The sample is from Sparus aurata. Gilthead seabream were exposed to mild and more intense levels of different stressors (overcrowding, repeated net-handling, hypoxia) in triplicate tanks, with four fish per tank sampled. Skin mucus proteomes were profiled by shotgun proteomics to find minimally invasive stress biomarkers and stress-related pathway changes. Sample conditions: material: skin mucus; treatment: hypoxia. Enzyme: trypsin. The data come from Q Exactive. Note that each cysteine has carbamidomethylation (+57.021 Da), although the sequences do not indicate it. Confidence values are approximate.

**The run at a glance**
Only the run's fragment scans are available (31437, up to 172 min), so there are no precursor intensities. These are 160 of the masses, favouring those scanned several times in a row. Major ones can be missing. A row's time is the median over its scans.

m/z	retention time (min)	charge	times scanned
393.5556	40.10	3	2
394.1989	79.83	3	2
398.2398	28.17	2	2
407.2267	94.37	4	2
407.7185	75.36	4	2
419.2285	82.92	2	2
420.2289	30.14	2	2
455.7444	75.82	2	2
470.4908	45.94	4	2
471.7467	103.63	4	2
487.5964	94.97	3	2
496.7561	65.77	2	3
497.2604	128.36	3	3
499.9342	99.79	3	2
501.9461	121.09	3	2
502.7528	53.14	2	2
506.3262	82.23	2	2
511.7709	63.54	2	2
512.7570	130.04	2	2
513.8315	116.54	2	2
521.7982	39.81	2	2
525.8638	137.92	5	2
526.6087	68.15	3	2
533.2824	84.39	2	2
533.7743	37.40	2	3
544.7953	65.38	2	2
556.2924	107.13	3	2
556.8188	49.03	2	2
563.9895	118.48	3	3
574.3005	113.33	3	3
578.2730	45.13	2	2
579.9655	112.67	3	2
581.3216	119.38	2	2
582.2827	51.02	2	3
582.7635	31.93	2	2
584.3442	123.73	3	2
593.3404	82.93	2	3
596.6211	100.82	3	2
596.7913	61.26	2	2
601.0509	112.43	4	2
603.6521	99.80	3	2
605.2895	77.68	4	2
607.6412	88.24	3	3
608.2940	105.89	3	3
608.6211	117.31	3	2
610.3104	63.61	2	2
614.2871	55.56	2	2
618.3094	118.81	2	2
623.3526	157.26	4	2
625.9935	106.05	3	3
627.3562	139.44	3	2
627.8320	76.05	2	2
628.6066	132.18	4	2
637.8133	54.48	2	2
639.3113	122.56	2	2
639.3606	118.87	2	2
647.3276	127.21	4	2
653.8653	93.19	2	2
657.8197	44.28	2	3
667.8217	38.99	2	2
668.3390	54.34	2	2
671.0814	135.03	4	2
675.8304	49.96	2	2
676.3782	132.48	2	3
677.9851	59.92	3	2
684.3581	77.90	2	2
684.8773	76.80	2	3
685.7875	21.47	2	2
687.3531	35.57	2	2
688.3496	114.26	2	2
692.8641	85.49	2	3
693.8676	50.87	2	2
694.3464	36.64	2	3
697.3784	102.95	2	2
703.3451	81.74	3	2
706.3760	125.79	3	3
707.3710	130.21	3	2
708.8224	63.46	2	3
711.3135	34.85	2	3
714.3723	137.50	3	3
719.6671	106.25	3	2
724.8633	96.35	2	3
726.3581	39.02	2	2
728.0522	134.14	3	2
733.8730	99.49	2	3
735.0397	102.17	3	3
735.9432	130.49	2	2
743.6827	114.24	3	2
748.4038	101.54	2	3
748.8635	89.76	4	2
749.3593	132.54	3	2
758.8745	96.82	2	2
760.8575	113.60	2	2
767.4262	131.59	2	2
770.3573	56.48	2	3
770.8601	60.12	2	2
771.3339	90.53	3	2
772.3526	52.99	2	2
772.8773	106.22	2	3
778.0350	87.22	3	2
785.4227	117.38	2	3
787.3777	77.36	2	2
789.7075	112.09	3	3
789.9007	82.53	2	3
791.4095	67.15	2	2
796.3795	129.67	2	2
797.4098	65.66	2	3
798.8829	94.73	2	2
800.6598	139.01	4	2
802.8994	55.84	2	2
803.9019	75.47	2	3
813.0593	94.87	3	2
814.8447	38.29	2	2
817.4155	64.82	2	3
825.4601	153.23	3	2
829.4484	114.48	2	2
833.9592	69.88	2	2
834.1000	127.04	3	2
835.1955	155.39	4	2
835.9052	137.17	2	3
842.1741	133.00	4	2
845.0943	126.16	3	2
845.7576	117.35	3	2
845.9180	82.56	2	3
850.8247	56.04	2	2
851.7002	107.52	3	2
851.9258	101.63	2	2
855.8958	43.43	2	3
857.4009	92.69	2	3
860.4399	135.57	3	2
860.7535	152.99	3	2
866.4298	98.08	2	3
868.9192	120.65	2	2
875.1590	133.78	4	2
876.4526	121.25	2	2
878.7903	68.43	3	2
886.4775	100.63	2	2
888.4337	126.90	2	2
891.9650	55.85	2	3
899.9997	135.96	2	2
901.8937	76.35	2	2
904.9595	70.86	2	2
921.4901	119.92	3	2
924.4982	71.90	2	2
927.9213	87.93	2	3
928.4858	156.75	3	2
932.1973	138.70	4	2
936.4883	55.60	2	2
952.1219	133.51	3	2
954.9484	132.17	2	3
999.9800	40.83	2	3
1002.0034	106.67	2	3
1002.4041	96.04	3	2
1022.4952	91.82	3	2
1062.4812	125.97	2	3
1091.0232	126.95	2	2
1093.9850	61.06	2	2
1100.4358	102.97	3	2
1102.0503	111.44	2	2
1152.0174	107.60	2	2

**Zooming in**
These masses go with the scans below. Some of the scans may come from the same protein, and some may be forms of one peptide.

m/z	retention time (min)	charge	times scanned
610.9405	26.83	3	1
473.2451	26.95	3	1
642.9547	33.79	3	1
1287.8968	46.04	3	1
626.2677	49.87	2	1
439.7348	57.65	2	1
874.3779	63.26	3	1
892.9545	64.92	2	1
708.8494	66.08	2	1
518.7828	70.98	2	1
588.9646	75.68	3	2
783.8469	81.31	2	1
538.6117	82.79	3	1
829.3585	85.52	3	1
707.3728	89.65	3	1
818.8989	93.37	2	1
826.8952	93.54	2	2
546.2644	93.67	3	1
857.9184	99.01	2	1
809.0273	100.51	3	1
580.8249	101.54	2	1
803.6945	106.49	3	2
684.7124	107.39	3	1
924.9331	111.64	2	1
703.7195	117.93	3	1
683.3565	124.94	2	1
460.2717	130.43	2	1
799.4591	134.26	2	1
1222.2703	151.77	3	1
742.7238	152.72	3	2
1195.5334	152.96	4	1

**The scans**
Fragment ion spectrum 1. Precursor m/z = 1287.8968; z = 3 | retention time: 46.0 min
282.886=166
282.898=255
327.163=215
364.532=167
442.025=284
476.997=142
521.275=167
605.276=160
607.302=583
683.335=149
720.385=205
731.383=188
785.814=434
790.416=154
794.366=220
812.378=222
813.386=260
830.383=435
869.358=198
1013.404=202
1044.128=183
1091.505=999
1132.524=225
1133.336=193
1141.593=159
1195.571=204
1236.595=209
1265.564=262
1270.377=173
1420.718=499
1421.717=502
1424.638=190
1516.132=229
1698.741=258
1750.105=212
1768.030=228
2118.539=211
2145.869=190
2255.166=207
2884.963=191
Fragment assignments: y6 607.302, y7 +I 720.385, y10 +PCN 1091.505, y12 +SS 1265.564, y17 1698.741, y32 2+ 1516.132, b8 830.383, b8-H2O 812.378, b23-NH3 2145.869, int. PTQ 327.163, b8-H2O M+1 813.386
Likeliest peptide: TEPTQTTAPSDSGGGETVGSTSNSTSGTSSPCNISQSSAK picked at isotope +1 - uncertain, 40%; else TEPTQTTAPSDSGGGETVGSTSN[+0.9840]STSGTSSPCNISQSSAK - outside chance, 20%; else anything else - uncertain, 40%
Either deamidation, or the instrument picked a heavier isotope.

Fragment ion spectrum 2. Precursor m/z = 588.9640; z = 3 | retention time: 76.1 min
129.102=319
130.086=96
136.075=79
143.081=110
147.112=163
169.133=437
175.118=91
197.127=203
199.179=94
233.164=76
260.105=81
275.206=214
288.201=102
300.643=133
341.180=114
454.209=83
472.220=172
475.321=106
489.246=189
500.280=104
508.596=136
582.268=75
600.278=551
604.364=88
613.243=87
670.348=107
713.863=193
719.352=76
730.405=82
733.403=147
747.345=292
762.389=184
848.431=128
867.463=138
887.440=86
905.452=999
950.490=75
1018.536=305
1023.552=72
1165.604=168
Fragment assignments: y1 +K 147.112, y2 +K 275.206, y4 +TV 475.321, y5 +E 604.364, y6 +E 733.403, y7 +D 848.431, y8 +G 905.452, y9 +L 1018.536, y10 +F 1165.604, b2 +PV 197.127, b4 +GS 341.180, b5 +M 472.220, b6 +Q 600.278, b7 +F 747.345, y1-H2O 129.102, y1-NH3 130.086, y8-H2O 887.440, b5-H2O 454.209, b6-H2O 582.268, a2 169.133, a7 719.352, int. MQ 260.105
Likeliest peptide: PVGSMQFLGDEETVKK - secure, 99%

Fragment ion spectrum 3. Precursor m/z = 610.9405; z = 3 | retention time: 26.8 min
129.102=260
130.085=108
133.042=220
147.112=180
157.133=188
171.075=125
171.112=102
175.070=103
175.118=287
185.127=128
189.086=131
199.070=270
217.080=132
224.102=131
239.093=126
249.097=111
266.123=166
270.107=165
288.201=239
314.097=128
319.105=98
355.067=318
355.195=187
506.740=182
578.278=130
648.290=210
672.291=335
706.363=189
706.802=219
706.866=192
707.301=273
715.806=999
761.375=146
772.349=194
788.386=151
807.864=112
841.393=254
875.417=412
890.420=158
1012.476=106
Fragment assignments: y1 +R 175.118, y2 +L 288.201, y6 788.386, y7 +S 875.417, y8 +H 1012.476, y8 2+ 506.740, y11 2+ +SED 672.291, y12 2+ +S 715.806, y13 2+ +I 772.349, y14 2+ +A 807.864, b2 +ES 217.080, y12-H2O 2+ 706.802, b2-H2O 199.070, b3-H2O 270.107, a2 189.086, int. AI-CO 157.133, int. SS 175.070, int. AI 185.127, y12-H2O 2+ M+1 707.301
Likeliest peptide: ESAISSEDHSNQEELR - secure, 99%

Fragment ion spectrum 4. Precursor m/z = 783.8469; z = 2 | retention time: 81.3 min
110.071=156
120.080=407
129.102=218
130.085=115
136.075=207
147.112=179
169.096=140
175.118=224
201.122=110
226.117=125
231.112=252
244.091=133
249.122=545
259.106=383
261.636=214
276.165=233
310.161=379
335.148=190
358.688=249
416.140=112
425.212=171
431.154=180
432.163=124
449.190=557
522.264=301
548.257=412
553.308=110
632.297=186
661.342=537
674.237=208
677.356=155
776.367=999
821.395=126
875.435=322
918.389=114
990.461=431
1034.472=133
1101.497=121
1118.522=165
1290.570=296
Fragment assignments: y1 +R 175.118, y2 +C 335.148, y3 +N 449.190, y4 +V 548.257, y5 +L 661.342, y6 +D 776.367, y7 +V 875.435, y8 +D 990.461, y9 +Q 1118.522, y11 +GD 1290.570, y3-NH3 432.163, y9-NH3 1101.497, b2-H2O 259.106, b4-H2O 431.154, b6-H2O 674.237, a2 249.122, int. DQ 244.091, int. GDQD 416.140, immonium F 120.080
Likeliest peptide: EFGDQDVDLVNCR - secure, 99%

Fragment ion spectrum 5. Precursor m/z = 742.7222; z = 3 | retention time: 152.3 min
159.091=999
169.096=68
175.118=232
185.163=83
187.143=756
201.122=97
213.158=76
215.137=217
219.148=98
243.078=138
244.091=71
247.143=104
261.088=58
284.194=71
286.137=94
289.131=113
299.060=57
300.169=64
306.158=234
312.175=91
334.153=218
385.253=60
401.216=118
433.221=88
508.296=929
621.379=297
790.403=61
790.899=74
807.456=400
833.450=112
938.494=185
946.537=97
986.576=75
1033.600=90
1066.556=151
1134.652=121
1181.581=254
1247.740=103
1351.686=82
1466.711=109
Fragment assignments: y1 +R 175.118, y2 +H 312.175, y4 +PV 508.296, y5 +L 621.379, y6 +W 807.456, y7 +M 938.494, y8 +Q 1066.556, y9 +D 1181.581, y11 +GI 1351.686, y12 +D 1466.711, y13 2+ +L 790.403, b2 +TL 215.137, b3 +W 401.216, a2 187.143, int. VL-CO 185.163, int. VL 213.158, int. FV-CO 219.148, int. DQ 244.091, int. FV 247.143, int. LDG 286.137, int. LW 300.169, int. WF-CO 306.158, int. WF 334.153, int. WFV 433.221, immonium W 159.091, y13 2+ M+1 790.899
Likeliest peptide: TLWFVLDGIDQMWLPVHR - secure, 99%

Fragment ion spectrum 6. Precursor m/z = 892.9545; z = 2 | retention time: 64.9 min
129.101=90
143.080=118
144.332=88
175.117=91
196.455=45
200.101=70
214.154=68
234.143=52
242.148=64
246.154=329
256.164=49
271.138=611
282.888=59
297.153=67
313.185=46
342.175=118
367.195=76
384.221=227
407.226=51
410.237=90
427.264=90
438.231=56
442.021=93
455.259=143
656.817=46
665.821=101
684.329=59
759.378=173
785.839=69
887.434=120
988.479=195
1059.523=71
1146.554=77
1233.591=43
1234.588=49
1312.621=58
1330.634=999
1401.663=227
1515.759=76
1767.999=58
Fragment assignments: y1 +R 175.117, y2 +A 246.154, y7 759.378, y9 +GA 887.434, y10 +T 988.479, y11 +A 1059.523, y12 +S 1146.554, y13 +S 1233.591, y14 +P 1330.634, y14 2+ 665.821, y15 +A 1401.663, b2 +AA 143.080, b3 +Q 271.138, b4 +I 384.221, b5 +A 455.259, y14-H2O 1312.621, y14-H2O 2+ 656.817, b4-NH3 367.195, b5-NH3 438.231, a5 427.264, int. AQ 200.101, int. QI-CO 214.154, int. QI 242.148, int. GAPA 297.153, int. AQI 313.185, int. QIAP 410.237, y13 M+1 1234.588
Likeliest peptide: AAQIAPSSATGAPAVMDAR - secure, 99%

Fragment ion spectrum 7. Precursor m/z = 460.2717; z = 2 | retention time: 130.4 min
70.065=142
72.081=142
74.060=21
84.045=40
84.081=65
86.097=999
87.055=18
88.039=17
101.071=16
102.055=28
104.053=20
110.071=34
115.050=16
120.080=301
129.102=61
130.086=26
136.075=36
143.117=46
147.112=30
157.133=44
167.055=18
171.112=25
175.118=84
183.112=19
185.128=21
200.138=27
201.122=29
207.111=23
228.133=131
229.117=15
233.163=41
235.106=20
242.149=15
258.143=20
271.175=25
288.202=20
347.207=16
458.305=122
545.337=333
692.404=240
Fragment assignments: y1 +K 147.112, y4 +EIR 545.337, y5 +F 692.404, b2 +NL 228.133, y1-H2O 129.102, y1-NH3 130.086, a1 87.055, a2 200.138, a3 347.207, immonium E-H2O 84.045, immonium K-NH3 84.081, immonium L/I 86.097, immonium E 102.055, immonium F 120.080
Likeliest peptide: NLFEIRK - uncertain, 60%; else anything else - uncertain, 40%

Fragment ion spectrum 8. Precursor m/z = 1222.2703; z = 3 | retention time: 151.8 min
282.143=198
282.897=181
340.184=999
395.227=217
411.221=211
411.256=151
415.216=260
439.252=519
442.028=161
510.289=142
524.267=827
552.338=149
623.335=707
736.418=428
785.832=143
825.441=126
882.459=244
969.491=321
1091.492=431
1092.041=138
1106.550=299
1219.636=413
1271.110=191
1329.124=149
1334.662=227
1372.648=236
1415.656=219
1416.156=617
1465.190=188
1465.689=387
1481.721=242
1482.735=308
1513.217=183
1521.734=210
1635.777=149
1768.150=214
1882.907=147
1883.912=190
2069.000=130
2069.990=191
Fragment assignments: y7 825.441, y8 +G 882.459, y9 +S 969.491, y10 +H 1106.550, y11 +L 1219.636, y12 +D 1334.662, y13 +F 1481.721, y17 1882.907, y18 +W 2069.000, y23 2+ 1271.110, y26 2+ +SSD 1415.656, y27 2+ +V 1465.190, y28 2+ +I 1521.734, y30 2+ +EV 1635.777, b3 +[+42.0106]-AAP 282.143, b4 +L 395.227, b5 +E 524.267, b6 +V 623.335, b7 +I 736.418, y28-NH3 2+ 1513.217, int. PLE 340.184, int. APLE 411.221, int. PLEV 439.252, int. PLEVI 552.338, y26 2+ M+1 1416.156, y27 2+ M+1 1465.689, y13 M+1 1482.735, y17 M+1 1883.912, y18 M+1 2069.990
Likeliest peptide: [+42.0106]-AAPLEVIVSSDSGSQLWNSTVFDLHSGSSLLSYR - probable, 90%

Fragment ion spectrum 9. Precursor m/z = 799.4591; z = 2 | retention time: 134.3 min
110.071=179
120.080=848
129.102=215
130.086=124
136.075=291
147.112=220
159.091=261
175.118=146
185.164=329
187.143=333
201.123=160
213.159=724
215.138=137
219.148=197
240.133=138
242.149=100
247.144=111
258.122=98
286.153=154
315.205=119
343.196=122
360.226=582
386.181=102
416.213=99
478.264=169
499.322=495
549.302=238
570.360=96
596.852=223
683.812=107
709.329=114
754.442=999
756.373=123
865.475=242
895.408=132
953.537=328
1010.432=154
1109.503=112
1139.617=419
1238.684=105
Fragment assignments: y1 +K 147.112, y5 499.322, y6 +A 570.360, y8 +PS 754.442, y10 +AQ 953.537, y11 +W 1139.617, y12 +V 1238.684, b2 +VL 213.159, b3 +F 360.226, y1-H2O 129.102, y1-NH3 130.086, y9-NH3 865.475, a2 185.164, int. FV-CO 219.148, int. APA 240.133, int. FV 247.144, int. WA 258.122, int. VW 286.153, int. WAQ 386.181, immonium F 120.080, immonium W 159.091
Likeliest peptide: VLFVWAQPSAPAALK - secure, 99%

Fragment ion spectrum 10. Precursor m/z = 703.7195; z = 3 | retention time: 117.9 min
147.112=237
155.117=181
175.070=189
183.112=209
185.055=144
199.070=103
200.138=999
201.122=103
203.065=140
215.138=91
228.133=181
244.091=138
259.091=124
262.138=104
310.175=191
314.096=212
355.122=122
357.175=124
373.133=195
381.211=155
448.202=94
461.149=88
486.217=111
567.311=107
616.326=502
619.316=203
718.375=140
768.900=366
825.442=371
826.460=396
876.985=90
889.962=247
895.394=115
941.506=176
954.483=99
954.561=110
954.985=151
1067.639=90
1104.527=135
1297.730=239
Fragment assignments: y1 +K 147.112, y2 +D 262.138, y6 616.326, y8 +PI 826.460, y9 +K 954.561, y10 +I 1067.639, y12 +TE 1297.730, y16 2+ 876.985, y17 2+ +E 941.506, b2 +NI 228.133, b3 +E 357.175, a2 200.138, int. VT-H2O 183.112, int. VT 201.122, int. DQ 244.091, int. EDQ-H2O 355.122, int. EDQ 373.133, int. IEDQ 486.217
Likeliest peptide: NIEDQLVTEIKPIPGSIDK - secure, 99%

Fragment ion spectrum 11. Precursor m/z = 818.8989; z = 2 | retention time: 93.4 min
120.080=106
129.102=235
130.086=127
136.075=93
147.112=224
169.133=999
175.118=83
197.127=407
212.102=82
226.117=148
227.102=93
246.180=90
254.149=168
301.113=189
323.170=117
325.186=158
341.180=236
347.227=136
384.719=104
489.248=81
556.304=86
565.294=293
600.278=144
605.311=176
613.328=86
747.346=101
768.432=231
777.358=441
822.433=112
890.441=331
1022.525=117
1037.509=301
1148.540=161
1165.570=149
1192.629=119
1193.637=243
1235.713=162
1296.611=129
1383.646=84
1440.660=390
Against scan 2, the neutral mass is about 128.09 Da lighter. Recurring here: scan 2's b2, b4, b6, b7 and y1. Moved by the same mass: scan 2's y4 to 347.227 (y3 here), y6 to 605.311 (y5 here), y8 to 777.358 (y7 here), y9 to 890.441 (y8 here), y10 to 1037.509 (y9 here).
Fragment assignments: y1 +K 147.112, y2 +V 246.180, y3 +T 347.227, y5 +EE 605.311, y7 +GD 777.358, y8 +L 890.441, y9 +F 1037.509, y10 +Q 1165.570, y11 +M 1296.611, y12 +S 1383.646, y13 +G 1440.660, b2 +PV 197.127, b3 +G 254.149, b4 +S 341.180, b6 +MQ 600.278, b7 +F 747.346, y1-H2O 129.102, y1-NH3 130.086, y10-NH3 1148.540, b4-H2O 323.170, a2 169.133, immonium F 120.080
Likeliest peptide: PVGSMQFLGDEETVK - secure, 99%

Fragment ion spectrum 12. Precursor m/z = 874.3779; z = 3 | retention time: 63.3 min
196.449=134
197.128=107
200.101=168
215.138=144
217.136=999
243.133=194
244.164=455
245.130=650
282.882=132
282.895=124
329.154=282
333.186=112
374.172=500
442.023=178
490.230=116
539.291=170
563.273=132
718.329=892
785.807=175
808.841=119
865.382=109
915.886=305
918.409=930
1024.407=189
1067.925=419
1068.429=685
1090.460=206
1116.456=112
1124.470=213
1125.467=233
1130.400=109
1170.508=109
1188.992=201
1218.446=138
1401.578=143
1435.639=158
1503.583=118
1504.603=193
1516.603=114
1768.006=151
Fragment assignments: y3 +TGR 333.186, y5 +TE 563.273, y8 +PEE 918.409, y10 +GD 1090.460, y13 +SSH 1401.578, y14 +D 1516.603, y17 2+ +SQV 915.886, y19 2+ +GC 1024.407, y20 2+ +S 1067.925, y21 2+ +L 1124.470, y22 2+ +E 1188.992, b2 +ML 245.130, b3 +E 374.172, a2 217.136, int. LE-CO 215.138, int. LE 243.133, y20 2+ M+1 1068.429
Likeliest peptide: MLELSGCSQVDSSHGDPEETETGR - probable, 90%

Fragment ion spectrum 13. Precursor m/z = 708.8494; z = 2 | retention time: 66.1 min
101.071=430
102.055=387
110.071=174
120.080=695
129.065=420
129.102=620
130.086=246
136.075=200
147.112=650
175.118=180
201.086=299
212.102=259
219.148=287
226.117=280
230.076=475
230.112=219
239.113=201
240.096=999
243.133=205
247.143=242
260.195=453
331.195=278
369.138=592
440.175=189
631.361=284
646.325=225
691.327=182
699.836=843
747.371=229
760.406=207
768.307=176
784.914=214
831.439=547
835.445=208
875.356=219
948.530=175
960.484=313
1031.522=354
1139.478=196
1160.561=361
Fragment assignments: y1 +K 147.112, y2 +L 260.195, y5 +LEE 631.361, y6 +E 760.406, y7 +A 831.439, y8 +E 960.484, y9 +A 1031.522, y10 +E 1160.561, y1-H2O 129.102, y1-NH3 130.086, b2-H2O 239.113, b2-NH3 240.096, b3-NH3 369.138, b4-NH3 440.175, b7-H2O 768.307, b10-H2O 1139.478, a1 101.071, precursor-H2O 2+ 699.836, int. EA 201.086, int. EL 243.133, immonium E 102.055
Likeliest peptide: QQEAEAELEELK - secure, 99%

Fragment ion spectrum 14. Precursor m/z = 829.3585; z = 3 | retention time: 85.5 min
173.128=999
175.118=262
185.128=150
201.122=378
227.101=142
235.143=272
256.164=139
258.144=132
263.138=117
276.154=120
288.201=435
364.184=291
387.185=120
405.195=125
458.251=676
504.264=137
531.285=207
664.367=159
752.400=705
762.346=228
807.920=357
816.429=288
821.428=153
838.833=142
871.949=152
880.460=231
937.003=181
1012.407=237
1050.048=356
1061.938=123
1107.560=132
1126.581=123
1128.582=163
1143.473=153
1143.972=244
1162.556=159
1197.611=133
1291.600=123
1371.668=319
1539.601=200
Fragment assignments: y2 +EK 276.154, y3 +E 405.195, y4 +V 504.264, y6 +EE 762.346, y14 1539.601, y15 2+ +H 838.833, y18 2+ +AEF 1012.407, y19 2+ +V 1061.938, y20 2+ +Y 1143.473, b2 +SL 201.122, b3 +Y 364.184, y2-H2O 258.144, y3-H2O 387.185, a2 173.128, y20 2+ M+1 1143.972
Likeliest peptide: SLYVAEFHSSGGDCDVEEVEEK - probable, 90%

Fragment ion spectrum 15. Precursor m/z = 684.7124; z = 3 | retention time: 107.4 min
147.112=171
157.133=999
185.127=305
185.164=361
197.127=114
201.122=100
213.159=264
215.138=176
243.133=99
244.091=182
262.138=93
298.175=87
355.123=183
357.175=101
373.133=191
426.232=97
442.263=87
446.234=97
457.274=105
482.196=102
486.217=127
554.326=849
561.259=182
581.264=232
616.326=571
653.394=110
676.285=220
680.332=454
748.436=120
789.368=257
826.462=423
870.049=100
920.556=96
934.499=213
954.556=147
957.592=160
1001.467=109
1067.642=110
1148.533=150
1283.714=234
Fragment assignments: y1 +K 147.112, y2 +D 262.138, y6 616.326, y8 +PI 826.462, y9 +K 954.556, y10 +I 1067.642, y12 +TD 1283.714, y14 2+ +LV 748.436, y17 2+ +EDQ 934.499, b2 +AI 185.127, a2 157.133, int. EDQ-H2O 355.123, int. DQL 357.175, int. EDQ 373.133, int. QLVT 442.263, int. IEDQ 486.217
Likeliest peptide: AIEDQLVTDIKPIPGSIDK - secure, 99%
Another precursor seems to contribute: SGHEAVVPSVCFMVPPVNK, 3+, precursor 685.35. Ions: y4 457.274, b5 482.196, y5 554.326, b6 581.264, y6 653.394, b7 680.332

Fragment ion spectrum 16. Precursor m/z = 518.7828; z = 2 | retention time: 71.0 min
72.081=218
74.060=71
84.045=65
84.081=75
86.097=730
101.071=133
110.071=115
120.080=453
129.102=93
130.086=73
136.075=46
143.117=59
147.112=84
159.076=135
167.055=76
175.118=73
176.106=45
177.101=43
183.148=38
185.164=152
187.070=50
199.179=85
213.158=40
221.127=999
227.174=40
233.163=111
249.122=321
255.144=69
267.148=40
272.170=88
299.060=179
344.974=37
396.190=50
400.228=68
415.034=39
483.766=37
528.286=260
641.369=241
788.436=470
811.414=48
Fragment assignments: y1 +R 175.118, y2 +P 272.170, y3 +Q 400.228, y4 +Q 528.286, y5 +I 641.369, y6 +F 788.436, b2 +TF 249.122, b3 +F 396.190, y2-NH3 255.144, a1 74.060, a2 221.127, immonium Q-NH3 84.045, immonium L/I 86.097, immonium Q 101.071, immonium F 120.080
Likeliest peptide: TFFIQQPR - secure, 99%

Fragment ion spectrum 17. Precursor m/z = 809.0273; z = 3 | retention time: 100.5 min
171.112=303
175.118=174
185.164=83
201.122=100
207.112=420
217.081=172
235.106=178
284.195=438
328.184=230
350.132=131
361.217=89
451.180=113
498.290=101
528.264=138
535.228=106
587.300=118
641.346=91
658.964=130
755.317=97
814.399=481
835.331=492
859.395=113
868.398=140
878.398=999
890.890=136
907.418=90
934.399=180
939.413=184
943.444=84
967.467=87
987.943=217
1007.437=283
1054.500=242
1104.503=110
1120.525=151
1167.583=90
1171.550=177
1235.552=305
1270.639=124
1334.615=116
Fragment assignments: y15 2+ 890.890, y16 2+ +P 939.413, y17 2+ +P 987.943, b2 +SF 235.106, b3 +D 350.132, b4 +T 451.180, y9-H2O 1120.525, y16-CH4SO 2+ 907.418, a2 207.112
Likeliest peptide: SFDTPPPPM[+15.9949]DEGHDFYQTISK - probable, 90%

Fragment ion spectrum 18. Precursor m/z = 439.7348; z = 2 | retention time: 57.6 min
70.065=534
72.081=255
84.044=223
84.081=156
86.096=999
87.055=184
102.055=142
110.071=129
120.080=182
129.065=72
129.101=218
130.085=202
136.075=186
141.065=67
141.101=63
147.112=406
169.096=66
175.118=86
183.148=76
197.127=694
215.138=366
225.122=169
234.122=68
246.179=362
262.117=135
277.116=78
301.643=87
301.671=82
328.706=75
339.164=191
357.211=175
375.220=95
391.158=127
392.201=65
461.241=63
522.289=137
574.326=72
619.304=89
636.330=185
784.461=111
Fragment assignments: y1 +K 147.112, y2 +V 246.179, y3 +E 375.220, y4 +F 522.289, y5 +N 636.330, y1-H2O 129.101, y1-NH3 130.085, y3-H2O 357.211, y5-NH3 619.304, b2-H2O 225.122, b3-H2O 339.164, a1 102.055, a2 215.138, int. NF-CO 234.122, int. NF 262.117, int. FE 277.116, int. NFE 391.158, immonium V 72.081, immonium E-H2O 84.044, immonium K-NH3 84.081, immonium L/I 86.096, immonium N 87.055, immonium F 120.080
Likeliest peptide: ELNFEVK - secure, 99%

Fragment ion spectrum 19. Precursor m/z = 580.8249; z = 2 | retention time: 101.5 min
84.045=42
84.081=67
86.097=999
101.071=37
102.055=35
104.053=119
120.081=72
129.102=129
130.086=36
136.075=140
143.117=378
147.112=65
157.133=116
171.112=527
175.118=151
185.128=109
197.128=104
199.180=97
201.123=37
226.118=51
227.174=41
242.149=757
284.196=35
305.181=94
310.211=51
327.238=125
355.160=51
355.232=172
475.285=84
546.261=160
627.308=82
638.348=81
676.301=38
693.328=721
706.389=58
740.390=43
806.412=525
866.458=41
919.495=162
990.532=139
Fragment assignments: y1 +R 175.118, y4 +NQE 546.261, y5 +F 693.328, y6 +I 806.412, y7 +L 919.495, y8 +A 990.532, b2 +GL 171.112, b3 +A 242.149, b4 +L 355.232, y5-NH3 676.301, a2 143.117, a4 327.238, int. LA-CO 157.133, int. LA 185.128, int. LI-CO 199.180, int. LI 227.174, immonium E-H2O 84.045, immonium L/I 86.097, immonium Q 101.071, immonium E 102.055, immonium F 120.081
Likeliest peptide: GLALIFNQER - secure, 99%
Another precursor seems to contribute: SGKPQELMDLYGISAK, 3+, precursor 579.63. Ions: y1 147.112, y3 305.181, y5 475.285, b6 627.308, y6 638.348, b7 740.390, y8 866.458

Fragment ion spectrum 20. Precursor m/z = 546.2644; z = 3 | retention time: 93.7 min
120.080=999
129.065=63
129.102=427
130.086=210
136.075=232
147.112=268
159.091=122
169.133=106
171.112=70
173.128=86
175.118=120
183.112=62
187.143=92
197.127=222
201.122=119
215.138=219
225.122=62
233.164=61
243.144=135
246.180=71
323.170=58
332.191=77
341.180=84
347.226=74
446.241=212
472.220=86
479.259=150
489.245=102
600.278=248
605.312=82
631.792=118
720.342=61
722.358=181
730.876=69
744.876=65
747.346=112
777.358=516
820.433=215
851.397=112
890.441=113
Same neutral mass as scan 11, in a different charge state and at about the same time. Recurring here: that scan's b6, b7, y1, y2, y3, y5, y7 and y8.
Fragment assignments: y1 +K 147.112, y2 +V 246.180, y3 +T 347.226, y5 +EE 605.312, y6 +D 720.342, y7 +G 777.358, y8 +L 890.441, b2 +PV 197.127, b4 +GS 341.180, b5 +M 472.220, b6 +Q 600.278, b7 +F 747.346, y1-H2O 129.102, y1-NH3 130.086, b4-H2O 323.170, a2 169.133, int. LG 171.112, int. TV-CO 173.128, int. TV-H2O 183.112, int. TV 201.122, int. QFLG 446.241, immonium F 120.080
Likeliest peptide: PVGSMQFLGDEETVK - secure, 99%

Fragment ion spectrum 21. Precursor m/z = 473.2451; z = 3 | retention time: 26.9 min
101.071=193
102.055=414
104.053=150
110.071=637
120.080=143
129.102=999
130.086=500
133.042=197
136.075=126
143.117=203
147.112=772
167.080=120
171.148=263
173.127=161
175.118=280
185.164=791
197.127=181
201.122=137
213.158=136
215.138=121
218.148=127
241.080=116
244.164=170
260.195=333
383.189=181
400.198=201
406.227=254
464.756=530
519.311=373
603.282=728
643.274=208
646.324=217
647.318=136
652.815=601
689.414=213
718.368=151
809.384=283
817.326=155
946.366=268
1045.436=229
Fragment assignments: y1 +K 147.112, y2 +L 260.195, y10 2+ 603.282, y11 2+ +V 652.815, b2 +LV 213.158, y1-H2O 129.102, y1-NH3 130.086, a2 185.164, immonium E 102.055
Likeliest peptide: LVERDESAEELK - probable, 90%

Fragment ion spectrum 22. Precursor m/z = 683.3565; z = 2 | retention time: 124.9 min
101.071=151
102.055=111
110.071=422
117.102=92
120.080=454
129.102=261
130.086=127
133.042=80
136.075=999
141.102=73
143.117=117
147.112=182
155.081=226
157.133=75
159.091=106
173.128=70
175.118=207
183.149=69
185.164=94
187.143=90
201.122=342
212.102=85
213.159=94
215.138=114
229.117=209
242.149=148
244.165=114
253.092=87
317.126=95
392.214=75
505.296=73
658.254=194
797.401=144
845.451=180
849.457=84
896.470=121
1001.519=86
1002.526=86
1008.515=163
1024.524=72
Fragment assignments: y1 +K 147.112, b3 +VCG 317.126, y1-H2O 129.102, y1-NH3 130.086, immonium E 102.055, immonium F 120.080, immonium C(cam) 133.042
Likeliest peptide: VCGLATFDIELK - uncertain, 60%; else anything else - uncertain, 40%

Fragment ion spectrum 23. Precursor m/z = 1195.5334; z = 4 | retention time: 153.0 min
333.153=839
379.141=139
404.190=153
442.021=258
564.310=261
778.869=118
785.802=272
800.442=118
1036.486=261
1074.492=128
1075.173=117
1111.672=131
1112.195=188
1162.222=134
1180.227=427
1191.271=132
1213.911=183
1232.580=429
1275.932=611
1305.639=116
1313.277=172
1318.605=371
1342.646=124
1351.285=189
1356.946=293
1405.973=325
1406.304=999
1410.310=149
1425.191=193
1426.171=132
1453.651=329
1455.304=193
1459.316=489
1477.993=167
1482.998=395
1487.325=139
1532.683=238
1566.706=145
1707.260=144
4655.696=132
Fragment assignments: none
Likeliest peptide: none found

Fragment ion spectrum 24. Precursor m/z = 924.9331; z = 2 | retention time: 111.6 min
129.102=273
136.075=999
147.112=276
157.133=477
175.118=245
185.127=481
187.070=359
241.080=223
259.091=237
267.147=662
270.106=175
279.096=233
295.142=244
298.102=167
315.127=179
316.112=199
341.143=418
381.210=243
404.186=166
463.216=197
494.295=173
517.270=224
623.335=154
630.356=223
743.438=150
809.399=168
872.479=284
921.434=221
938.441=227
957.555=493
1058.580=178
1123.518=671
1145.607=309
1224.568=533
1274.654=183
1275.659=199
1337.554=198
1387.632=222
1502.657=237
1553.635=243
Fragment assignments: none
Likeliest peptide: no reliable match

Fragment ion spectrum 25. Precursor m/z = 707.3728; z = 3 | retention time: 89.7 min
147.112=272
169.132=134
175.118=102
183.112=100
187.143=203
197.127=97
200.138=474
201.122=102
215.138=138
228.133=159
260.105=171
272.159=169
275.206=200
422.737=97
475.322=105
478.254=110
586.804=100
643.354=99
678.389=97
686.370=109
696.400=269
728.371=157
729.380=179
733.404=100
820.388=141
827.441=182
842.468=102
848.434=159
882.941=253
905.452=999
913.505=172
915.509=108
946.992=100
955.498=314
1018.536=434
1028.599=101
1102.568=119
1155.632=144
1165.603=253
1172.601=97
Compared with scan 2, the neutral mass is about 355.23 Da heavier. Recurring here: that scan's y1, y2, y4, y6, y7, y8, y9 and y10. Moved by the same mass: that scan's b4 to 696.400 (b7 here), b5 to 827.441 (b8 here), b6 to 955.498 (b9 here), b7 to 1102.568 (b10 here).
Fragment assignments: y1 +K 147.112, y2 +K 275.206, y4 +TV 475.322, y6 +EE 733.404, y7 +D 848.434, y8 +G 905.452, y9 +L 1018.536, y10 +F 1165.603, y16 2+ 882.941, y17 2+ +K 946.992, b2 +NL 228.133, b7 696.400, b8 +M 827.441, b9 +Q 955.498, b9 2+ 478.254, b10 +F 1102.568, b7-H2O 678.389, a2 200.138, int. PV-CO 169.132, int. TV-H2O 183.112, int. PV 197.127, int. TV 201.122, int. MQ 260.105
Likeliest peptide: NLKPVGSMQFLGDEETVKK - secure, 99%

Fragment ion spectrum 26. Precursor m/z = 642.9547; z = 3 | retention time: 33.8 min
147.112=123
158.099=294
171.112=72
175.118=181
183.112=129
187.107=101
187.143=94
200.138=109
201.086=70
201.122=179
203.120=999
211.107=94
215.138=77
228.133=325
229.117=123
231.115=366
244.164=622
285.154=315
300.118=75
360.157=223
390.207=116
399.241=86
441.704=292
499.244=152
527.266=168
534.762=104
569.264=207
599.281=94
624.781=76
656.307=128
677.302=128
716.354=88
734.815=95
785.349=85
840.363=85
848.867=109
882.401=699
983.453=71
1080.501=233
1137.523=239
Fragment assignments: y1 +R 175.118, y3 +SQ 390.207, y4 +H 527.266, y5 +E 656.307, y6 +E 785.349, y7 +P 882.401, y7 2+ 441.704, y8 +T 983.453, y9 +P 1080.501, y10 +G 1137.523, y10 2+ 569.264, y12 2+ +SE 677.302, y13 2+ +D 734.815, y15 2+ +EV 848.867, b2 +MV 231.115, b3 +E 360.157, y11-H2O 2+ 624.781, y15-NH3 2+ 840.363, a2 203.120, int. VE-CO 201.122, int. VE-H2O 211.107, int. VE 229.117
Likeliest peptide: MVEVDSEGPTPEEHSQR - secure, 99%

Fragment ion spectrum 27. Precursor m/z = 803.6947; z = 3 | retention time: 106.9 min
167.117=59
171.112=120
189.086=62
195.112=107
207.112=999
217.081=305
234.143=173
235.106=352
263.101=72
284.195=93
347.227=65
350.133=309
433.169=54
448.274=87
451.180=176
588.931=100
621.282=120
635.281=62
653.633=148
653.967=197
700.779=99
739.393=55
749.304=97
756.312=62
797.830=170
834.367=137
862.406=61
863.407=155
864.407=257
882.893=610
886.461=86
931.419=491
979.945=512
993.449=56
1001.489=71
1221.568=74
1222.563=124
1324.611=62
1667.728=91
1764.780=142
Compared with scan 17, the neutral mass is about 16.00 Da lighter. Recurring here: scan 17's b2, b3 and b4. Shifted by that mass, divided by the ion's charge: scan 17's y15 2+ to 882.893, y16 2+ to 931.419, y17 2+ to 979.945.
Fragment assignments: y2 +SK 234.143, y3 +I 347.227, y4 +T 448.274, y6 +YQ 739.393, y7 +F 886.461, y8 +D 1001.489, y11 +EGH 1324.611, y14 +PMD 1667.728, y14 2+ 834.367, y15 +P 1764.780, y15 2+ 882.893, y16 2+ +P 931.419, y17 2+ +P 979.945, b2 +SF 235.106, b3 +D 350.133, b4 +T 451.180, b4-H2O 433.169, a2 207.112, int. PP-CO 167.117, int. DT-CO 189.086, int. PP 195.112, int. DT 217.081, int. FD 263.101, int. PPPPMD 635.281
Likeliest peptide: SFDTPPPPMDEGHDFYQTISK - secure, 99%

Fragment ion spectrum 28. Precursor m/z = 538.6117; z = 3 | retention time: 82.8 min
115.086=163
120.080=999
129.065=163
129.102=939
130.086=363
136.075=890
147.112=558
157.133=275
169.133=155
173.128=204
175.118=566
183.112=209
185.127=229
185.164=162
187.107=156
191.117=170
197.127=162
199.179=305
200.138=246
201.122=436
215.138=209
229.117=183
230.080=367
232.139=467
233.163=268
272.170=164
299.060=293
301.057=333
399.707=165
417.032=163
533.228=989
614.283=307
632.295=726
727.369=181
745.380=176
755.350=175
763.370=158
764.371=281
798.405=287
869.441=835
Fragment assignments: y1 +R 175.118, y2 +G 232.139, y5 +GED 533.228, y6 +V 632.295, y7 +I 745.380, b5 614.283, b6 +L 727.369, b7 +A 798.405, b7 2+ 399.707, b8 +A 869.441
Likeliest peptide: QRAEELAAIVGEDGR - secure, 99%

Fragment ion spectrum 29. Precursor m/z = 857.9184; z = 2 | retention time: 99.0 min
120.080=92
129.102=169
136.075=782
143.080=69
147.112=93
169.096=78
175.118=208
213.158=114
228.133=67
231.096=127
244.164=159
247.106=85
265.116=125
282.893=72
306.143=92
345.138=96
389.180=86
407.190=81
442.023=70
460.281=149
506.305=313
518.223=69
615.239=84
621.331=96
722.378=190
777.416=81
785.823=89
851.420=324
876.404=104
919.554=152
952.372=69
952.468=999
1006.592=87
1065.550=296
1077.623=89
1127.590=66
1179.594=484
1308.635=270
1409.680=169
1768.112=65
Fragment assignments: y1 +R 175.118, y4 +AFI 506.305, y5 +D 621.331, y6 +T 722.378, y7 +E 851.420, y8 +T 952.468, y9 +L 1065.550, y10 +N 1179.594, y11 +E 1308.635, y12 +T 1409.680, b2 +AA 143.080, b3 +Y 306.143, b4 +T 407.190, b4-H2O 389.180, b5-H2O 518.223, int. NL 228.133, int. TE 231.096, int. YT-H2O 247.106, int. YT 265.116, int. TEN 345.138, immonium F 120.080, immonium Y 136.075
Likeliest peptide: AAYTENLTETDAFIR - secure, 99%

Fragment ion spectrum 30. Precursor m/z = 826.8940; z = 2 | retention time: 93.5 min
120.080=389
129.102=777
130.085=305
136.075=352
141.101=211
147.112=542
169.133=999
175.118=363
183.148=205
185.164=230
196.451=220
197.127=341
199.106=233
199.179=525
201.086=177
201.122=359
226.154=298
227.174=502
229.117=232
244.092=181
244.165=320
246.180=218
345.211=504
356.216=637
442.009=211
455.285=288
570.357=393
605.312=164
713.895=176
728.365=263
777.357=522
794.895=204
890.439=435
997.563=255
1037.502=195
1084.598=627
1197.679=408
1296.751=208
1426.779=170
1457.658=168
Against scan 11, the neutral mass is about 15.99 Da heavier. The peaks in common include that scan's b2, y1, y2, y5, y7, y8 and y9.
Fragment assignments: y1 +K 147.112, y2 +V 246.180, y5 +EET 605.312, y7 +GD 777.357, y8 +L 890.439, y9 +F 1037.502, b2 +PV 197.127, y1-H2O 129.102, y1-NH3 130.085, a2 169.133, a3 226.154, precursor-CH4SO 2+ 794.895, immonium F 120.080
Likeliest peptide: PVGSM[+15.9949]QFLGDEETVK - secure, 99%

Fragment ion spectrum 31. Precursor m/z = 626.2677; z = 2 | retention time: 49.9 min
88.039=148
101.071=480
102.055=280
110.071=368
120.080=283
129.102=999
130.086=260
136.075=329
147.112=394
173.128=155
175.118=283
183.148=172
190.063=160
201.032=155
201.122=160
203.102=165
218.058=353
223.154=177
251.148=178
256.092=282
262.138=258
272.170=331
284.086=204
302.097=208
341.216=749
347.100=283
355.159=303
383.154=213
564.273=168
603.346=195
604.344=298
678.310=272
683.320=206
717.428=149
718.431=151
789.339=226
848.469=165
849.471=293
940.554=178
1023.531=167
Fragment assignments: y1 +K 147.112, y2 +D 262.138, y6 678.310, b2 +GC 218.058, b3 +E 347.100, y1-H2O 129.102, y1-NH3 130.086, y7-NH3 789.339, a2 190.063, immonium D 88.039, immonium Q 101.071, immonium E 102.055
Likeliest peptide: GCEVQGMLDDK - probable, 90%

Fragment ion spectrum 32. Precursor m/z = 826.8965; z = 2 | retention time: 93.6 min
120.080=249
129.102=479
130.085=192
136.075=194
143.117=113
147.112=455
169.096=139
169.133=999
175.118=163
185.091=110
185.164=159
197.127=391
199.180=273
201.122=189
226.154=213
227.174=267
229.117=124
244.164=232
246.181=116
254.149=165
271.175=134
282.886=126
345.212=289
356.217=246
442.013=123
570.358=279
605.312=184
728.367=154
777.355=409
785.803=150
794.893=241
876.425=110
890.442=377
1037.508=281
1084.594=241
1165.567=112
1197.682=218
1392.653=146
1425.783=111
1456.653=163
The same precursor as scan 30 and at about the same time. Recurring here: that scan's b2, y1, y2, y5, y7, y8 and y9.
Fragment assignments: y1 +K 147.112, y2 +V 246.181, y5 +EET 605.312, y7 +GD 777.355, y8 +L 890.442, y9 +F 1037.508, y10 +Q 1165.567, y13 +GSM[+15.9949] 1456.653, b2 +PV 197.127, b3 +G 254.149, b8 876.425, y1-H2O 129.102, y1-NH3 130.085, y13-CH4SO 1392.653, a2 169.133, a3 226.154, precursor-CH4SO 2+ 794.893, int. TV 201.122, immonium F 120.080
Likeliest peptide: PVGSM[+15.9949]QFLGDEETVK - secure, 99%

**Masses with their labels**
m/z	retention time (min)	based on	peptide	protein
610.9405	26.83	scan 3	ESAISSEDHSNQEELR	GCC2
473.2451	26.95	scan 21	LVERDESAEELK	GCC2
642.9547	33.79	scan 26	MVEVDSEGPTPEEHSQR	itpka
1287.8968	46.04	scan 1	TEPTQTTAPSDSGGGETVGSTSNSTSGTSSPCNISQSSAK picked at isotope +1 (only a guess)	KDM3B, if the peptide is right
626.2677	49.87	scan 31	GCEVQGMLDDK	AQR
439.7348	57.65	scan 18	ELNFEVK	CASP6
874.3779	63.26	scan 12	MLELSGCSQVDSSHGDPEETETGR	GCC2
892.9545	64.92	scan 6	AAQIAPSSATGAPAVMDAR	itpka
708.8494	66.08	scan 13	QQEAEAELEELK	Caldesmon 1b (A0A671WYI9)
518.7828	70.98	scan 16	TFFIQQPR	DAPL1
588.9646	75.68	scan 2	PVGSMQFLGDEETVKK	pgam1b
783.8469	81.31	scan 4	EFGDQDVDLVNCR	KDM3B
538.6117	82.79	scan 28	QRAEELAAIVGEDGR	CIAPIN1
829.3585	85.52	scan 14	SLYVAEFHSSGGDCDVEEVEEK	RNA helicase (A0A671Z2Y9)
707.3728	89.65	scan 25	NLKPVGSMQFLGDEETVKK	pgam1b
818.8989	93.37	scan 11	PVGSMQFLGDEETVK	pgam1b
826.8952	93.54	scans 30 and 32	PVGSM[+15.9949]QFLGDEETVK	pgam1b
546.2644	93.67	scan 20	PVGSMQFLGDEETVK	pgam1b
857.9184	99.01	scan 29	AAYTENLTETDAFIR	CASP6
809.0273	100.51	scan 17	SFDTPPPPM[+15.9949]DEGHDFYQTISK	pgam1b
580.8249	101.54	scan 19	GLALIFNQER	CASP6
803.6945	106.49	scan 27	SFDTPPPPMDEGHDFYQTISK	pgam1b
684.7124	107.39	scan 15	AIEDQLVTDIKPIPGSIDK	RNA helicase (A0A671Z2Y9)
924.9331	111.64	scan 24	unlabelled	-
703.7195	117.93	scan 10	NIEDQLVTEIKPIPGSIDK	a variant or close relative of RNA helicase (A0A671Z2Y9)
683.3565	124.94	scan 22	VCGLATFDIELK (uncertain)	DENR, if the peptide is right
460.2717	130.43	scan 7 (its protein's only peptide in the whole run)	NLFEIRK (uncertain)	b3galt8, if the peptide is right (rests on one peptide)
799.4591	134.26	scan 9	VLFVWAQPSAPAALK	CIAPIN1
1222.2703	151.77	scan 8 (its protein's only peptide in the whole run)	[+42.0106]-AAPLEVIVSSDSGSQLWNSTVFDLHSGSSLLSYR	WDR18 (rests on one peptide)
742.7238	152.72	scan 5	TLWFVLDGIDQMWLPVHR	pgam1b
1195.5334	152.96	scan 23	unlabelled	-

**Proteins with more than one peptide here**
- Scans 2, 5, 11, 17, 20, 25, 27, 30 and 32: 5 peptides of Phosphoglycerate mutase (pgam1b, A0A671TEY4). These scans cover residues 66-83, 118-138 and 223-241 of its 254 residues.
- Scans 3, 12 and 21: 3 peptides of GRIP and coiled-coil domain containing 2 (GCC2, A0A671X7U7). These scans cover residues 304-327, 417-432 and 1133-1144 of its 1650 residues.
- Scans 6 and 26: 2 peptides of Kinase (itpka, A0A671YP25). These scans cover residues 43-61 and 265-281 of its 457 residues.
- Scans 9 and 28: 2 peptides of Anamorsin (CIAPIN1, A0A671WKT7). These scans cover residues 12-41 of its 313 residues.
- Scans 10, 14 and 15: 3 peptides of RNA helicase (LOC115578451, A0A671Z2Y9) or of its close relatives.
- Scans 18, 19 and 29: 3 peptides of Caspase-6 (CASP6, A0A671WSW7). These scans cover residues 36-50, 69-78 and 104-110 of its 313 residues.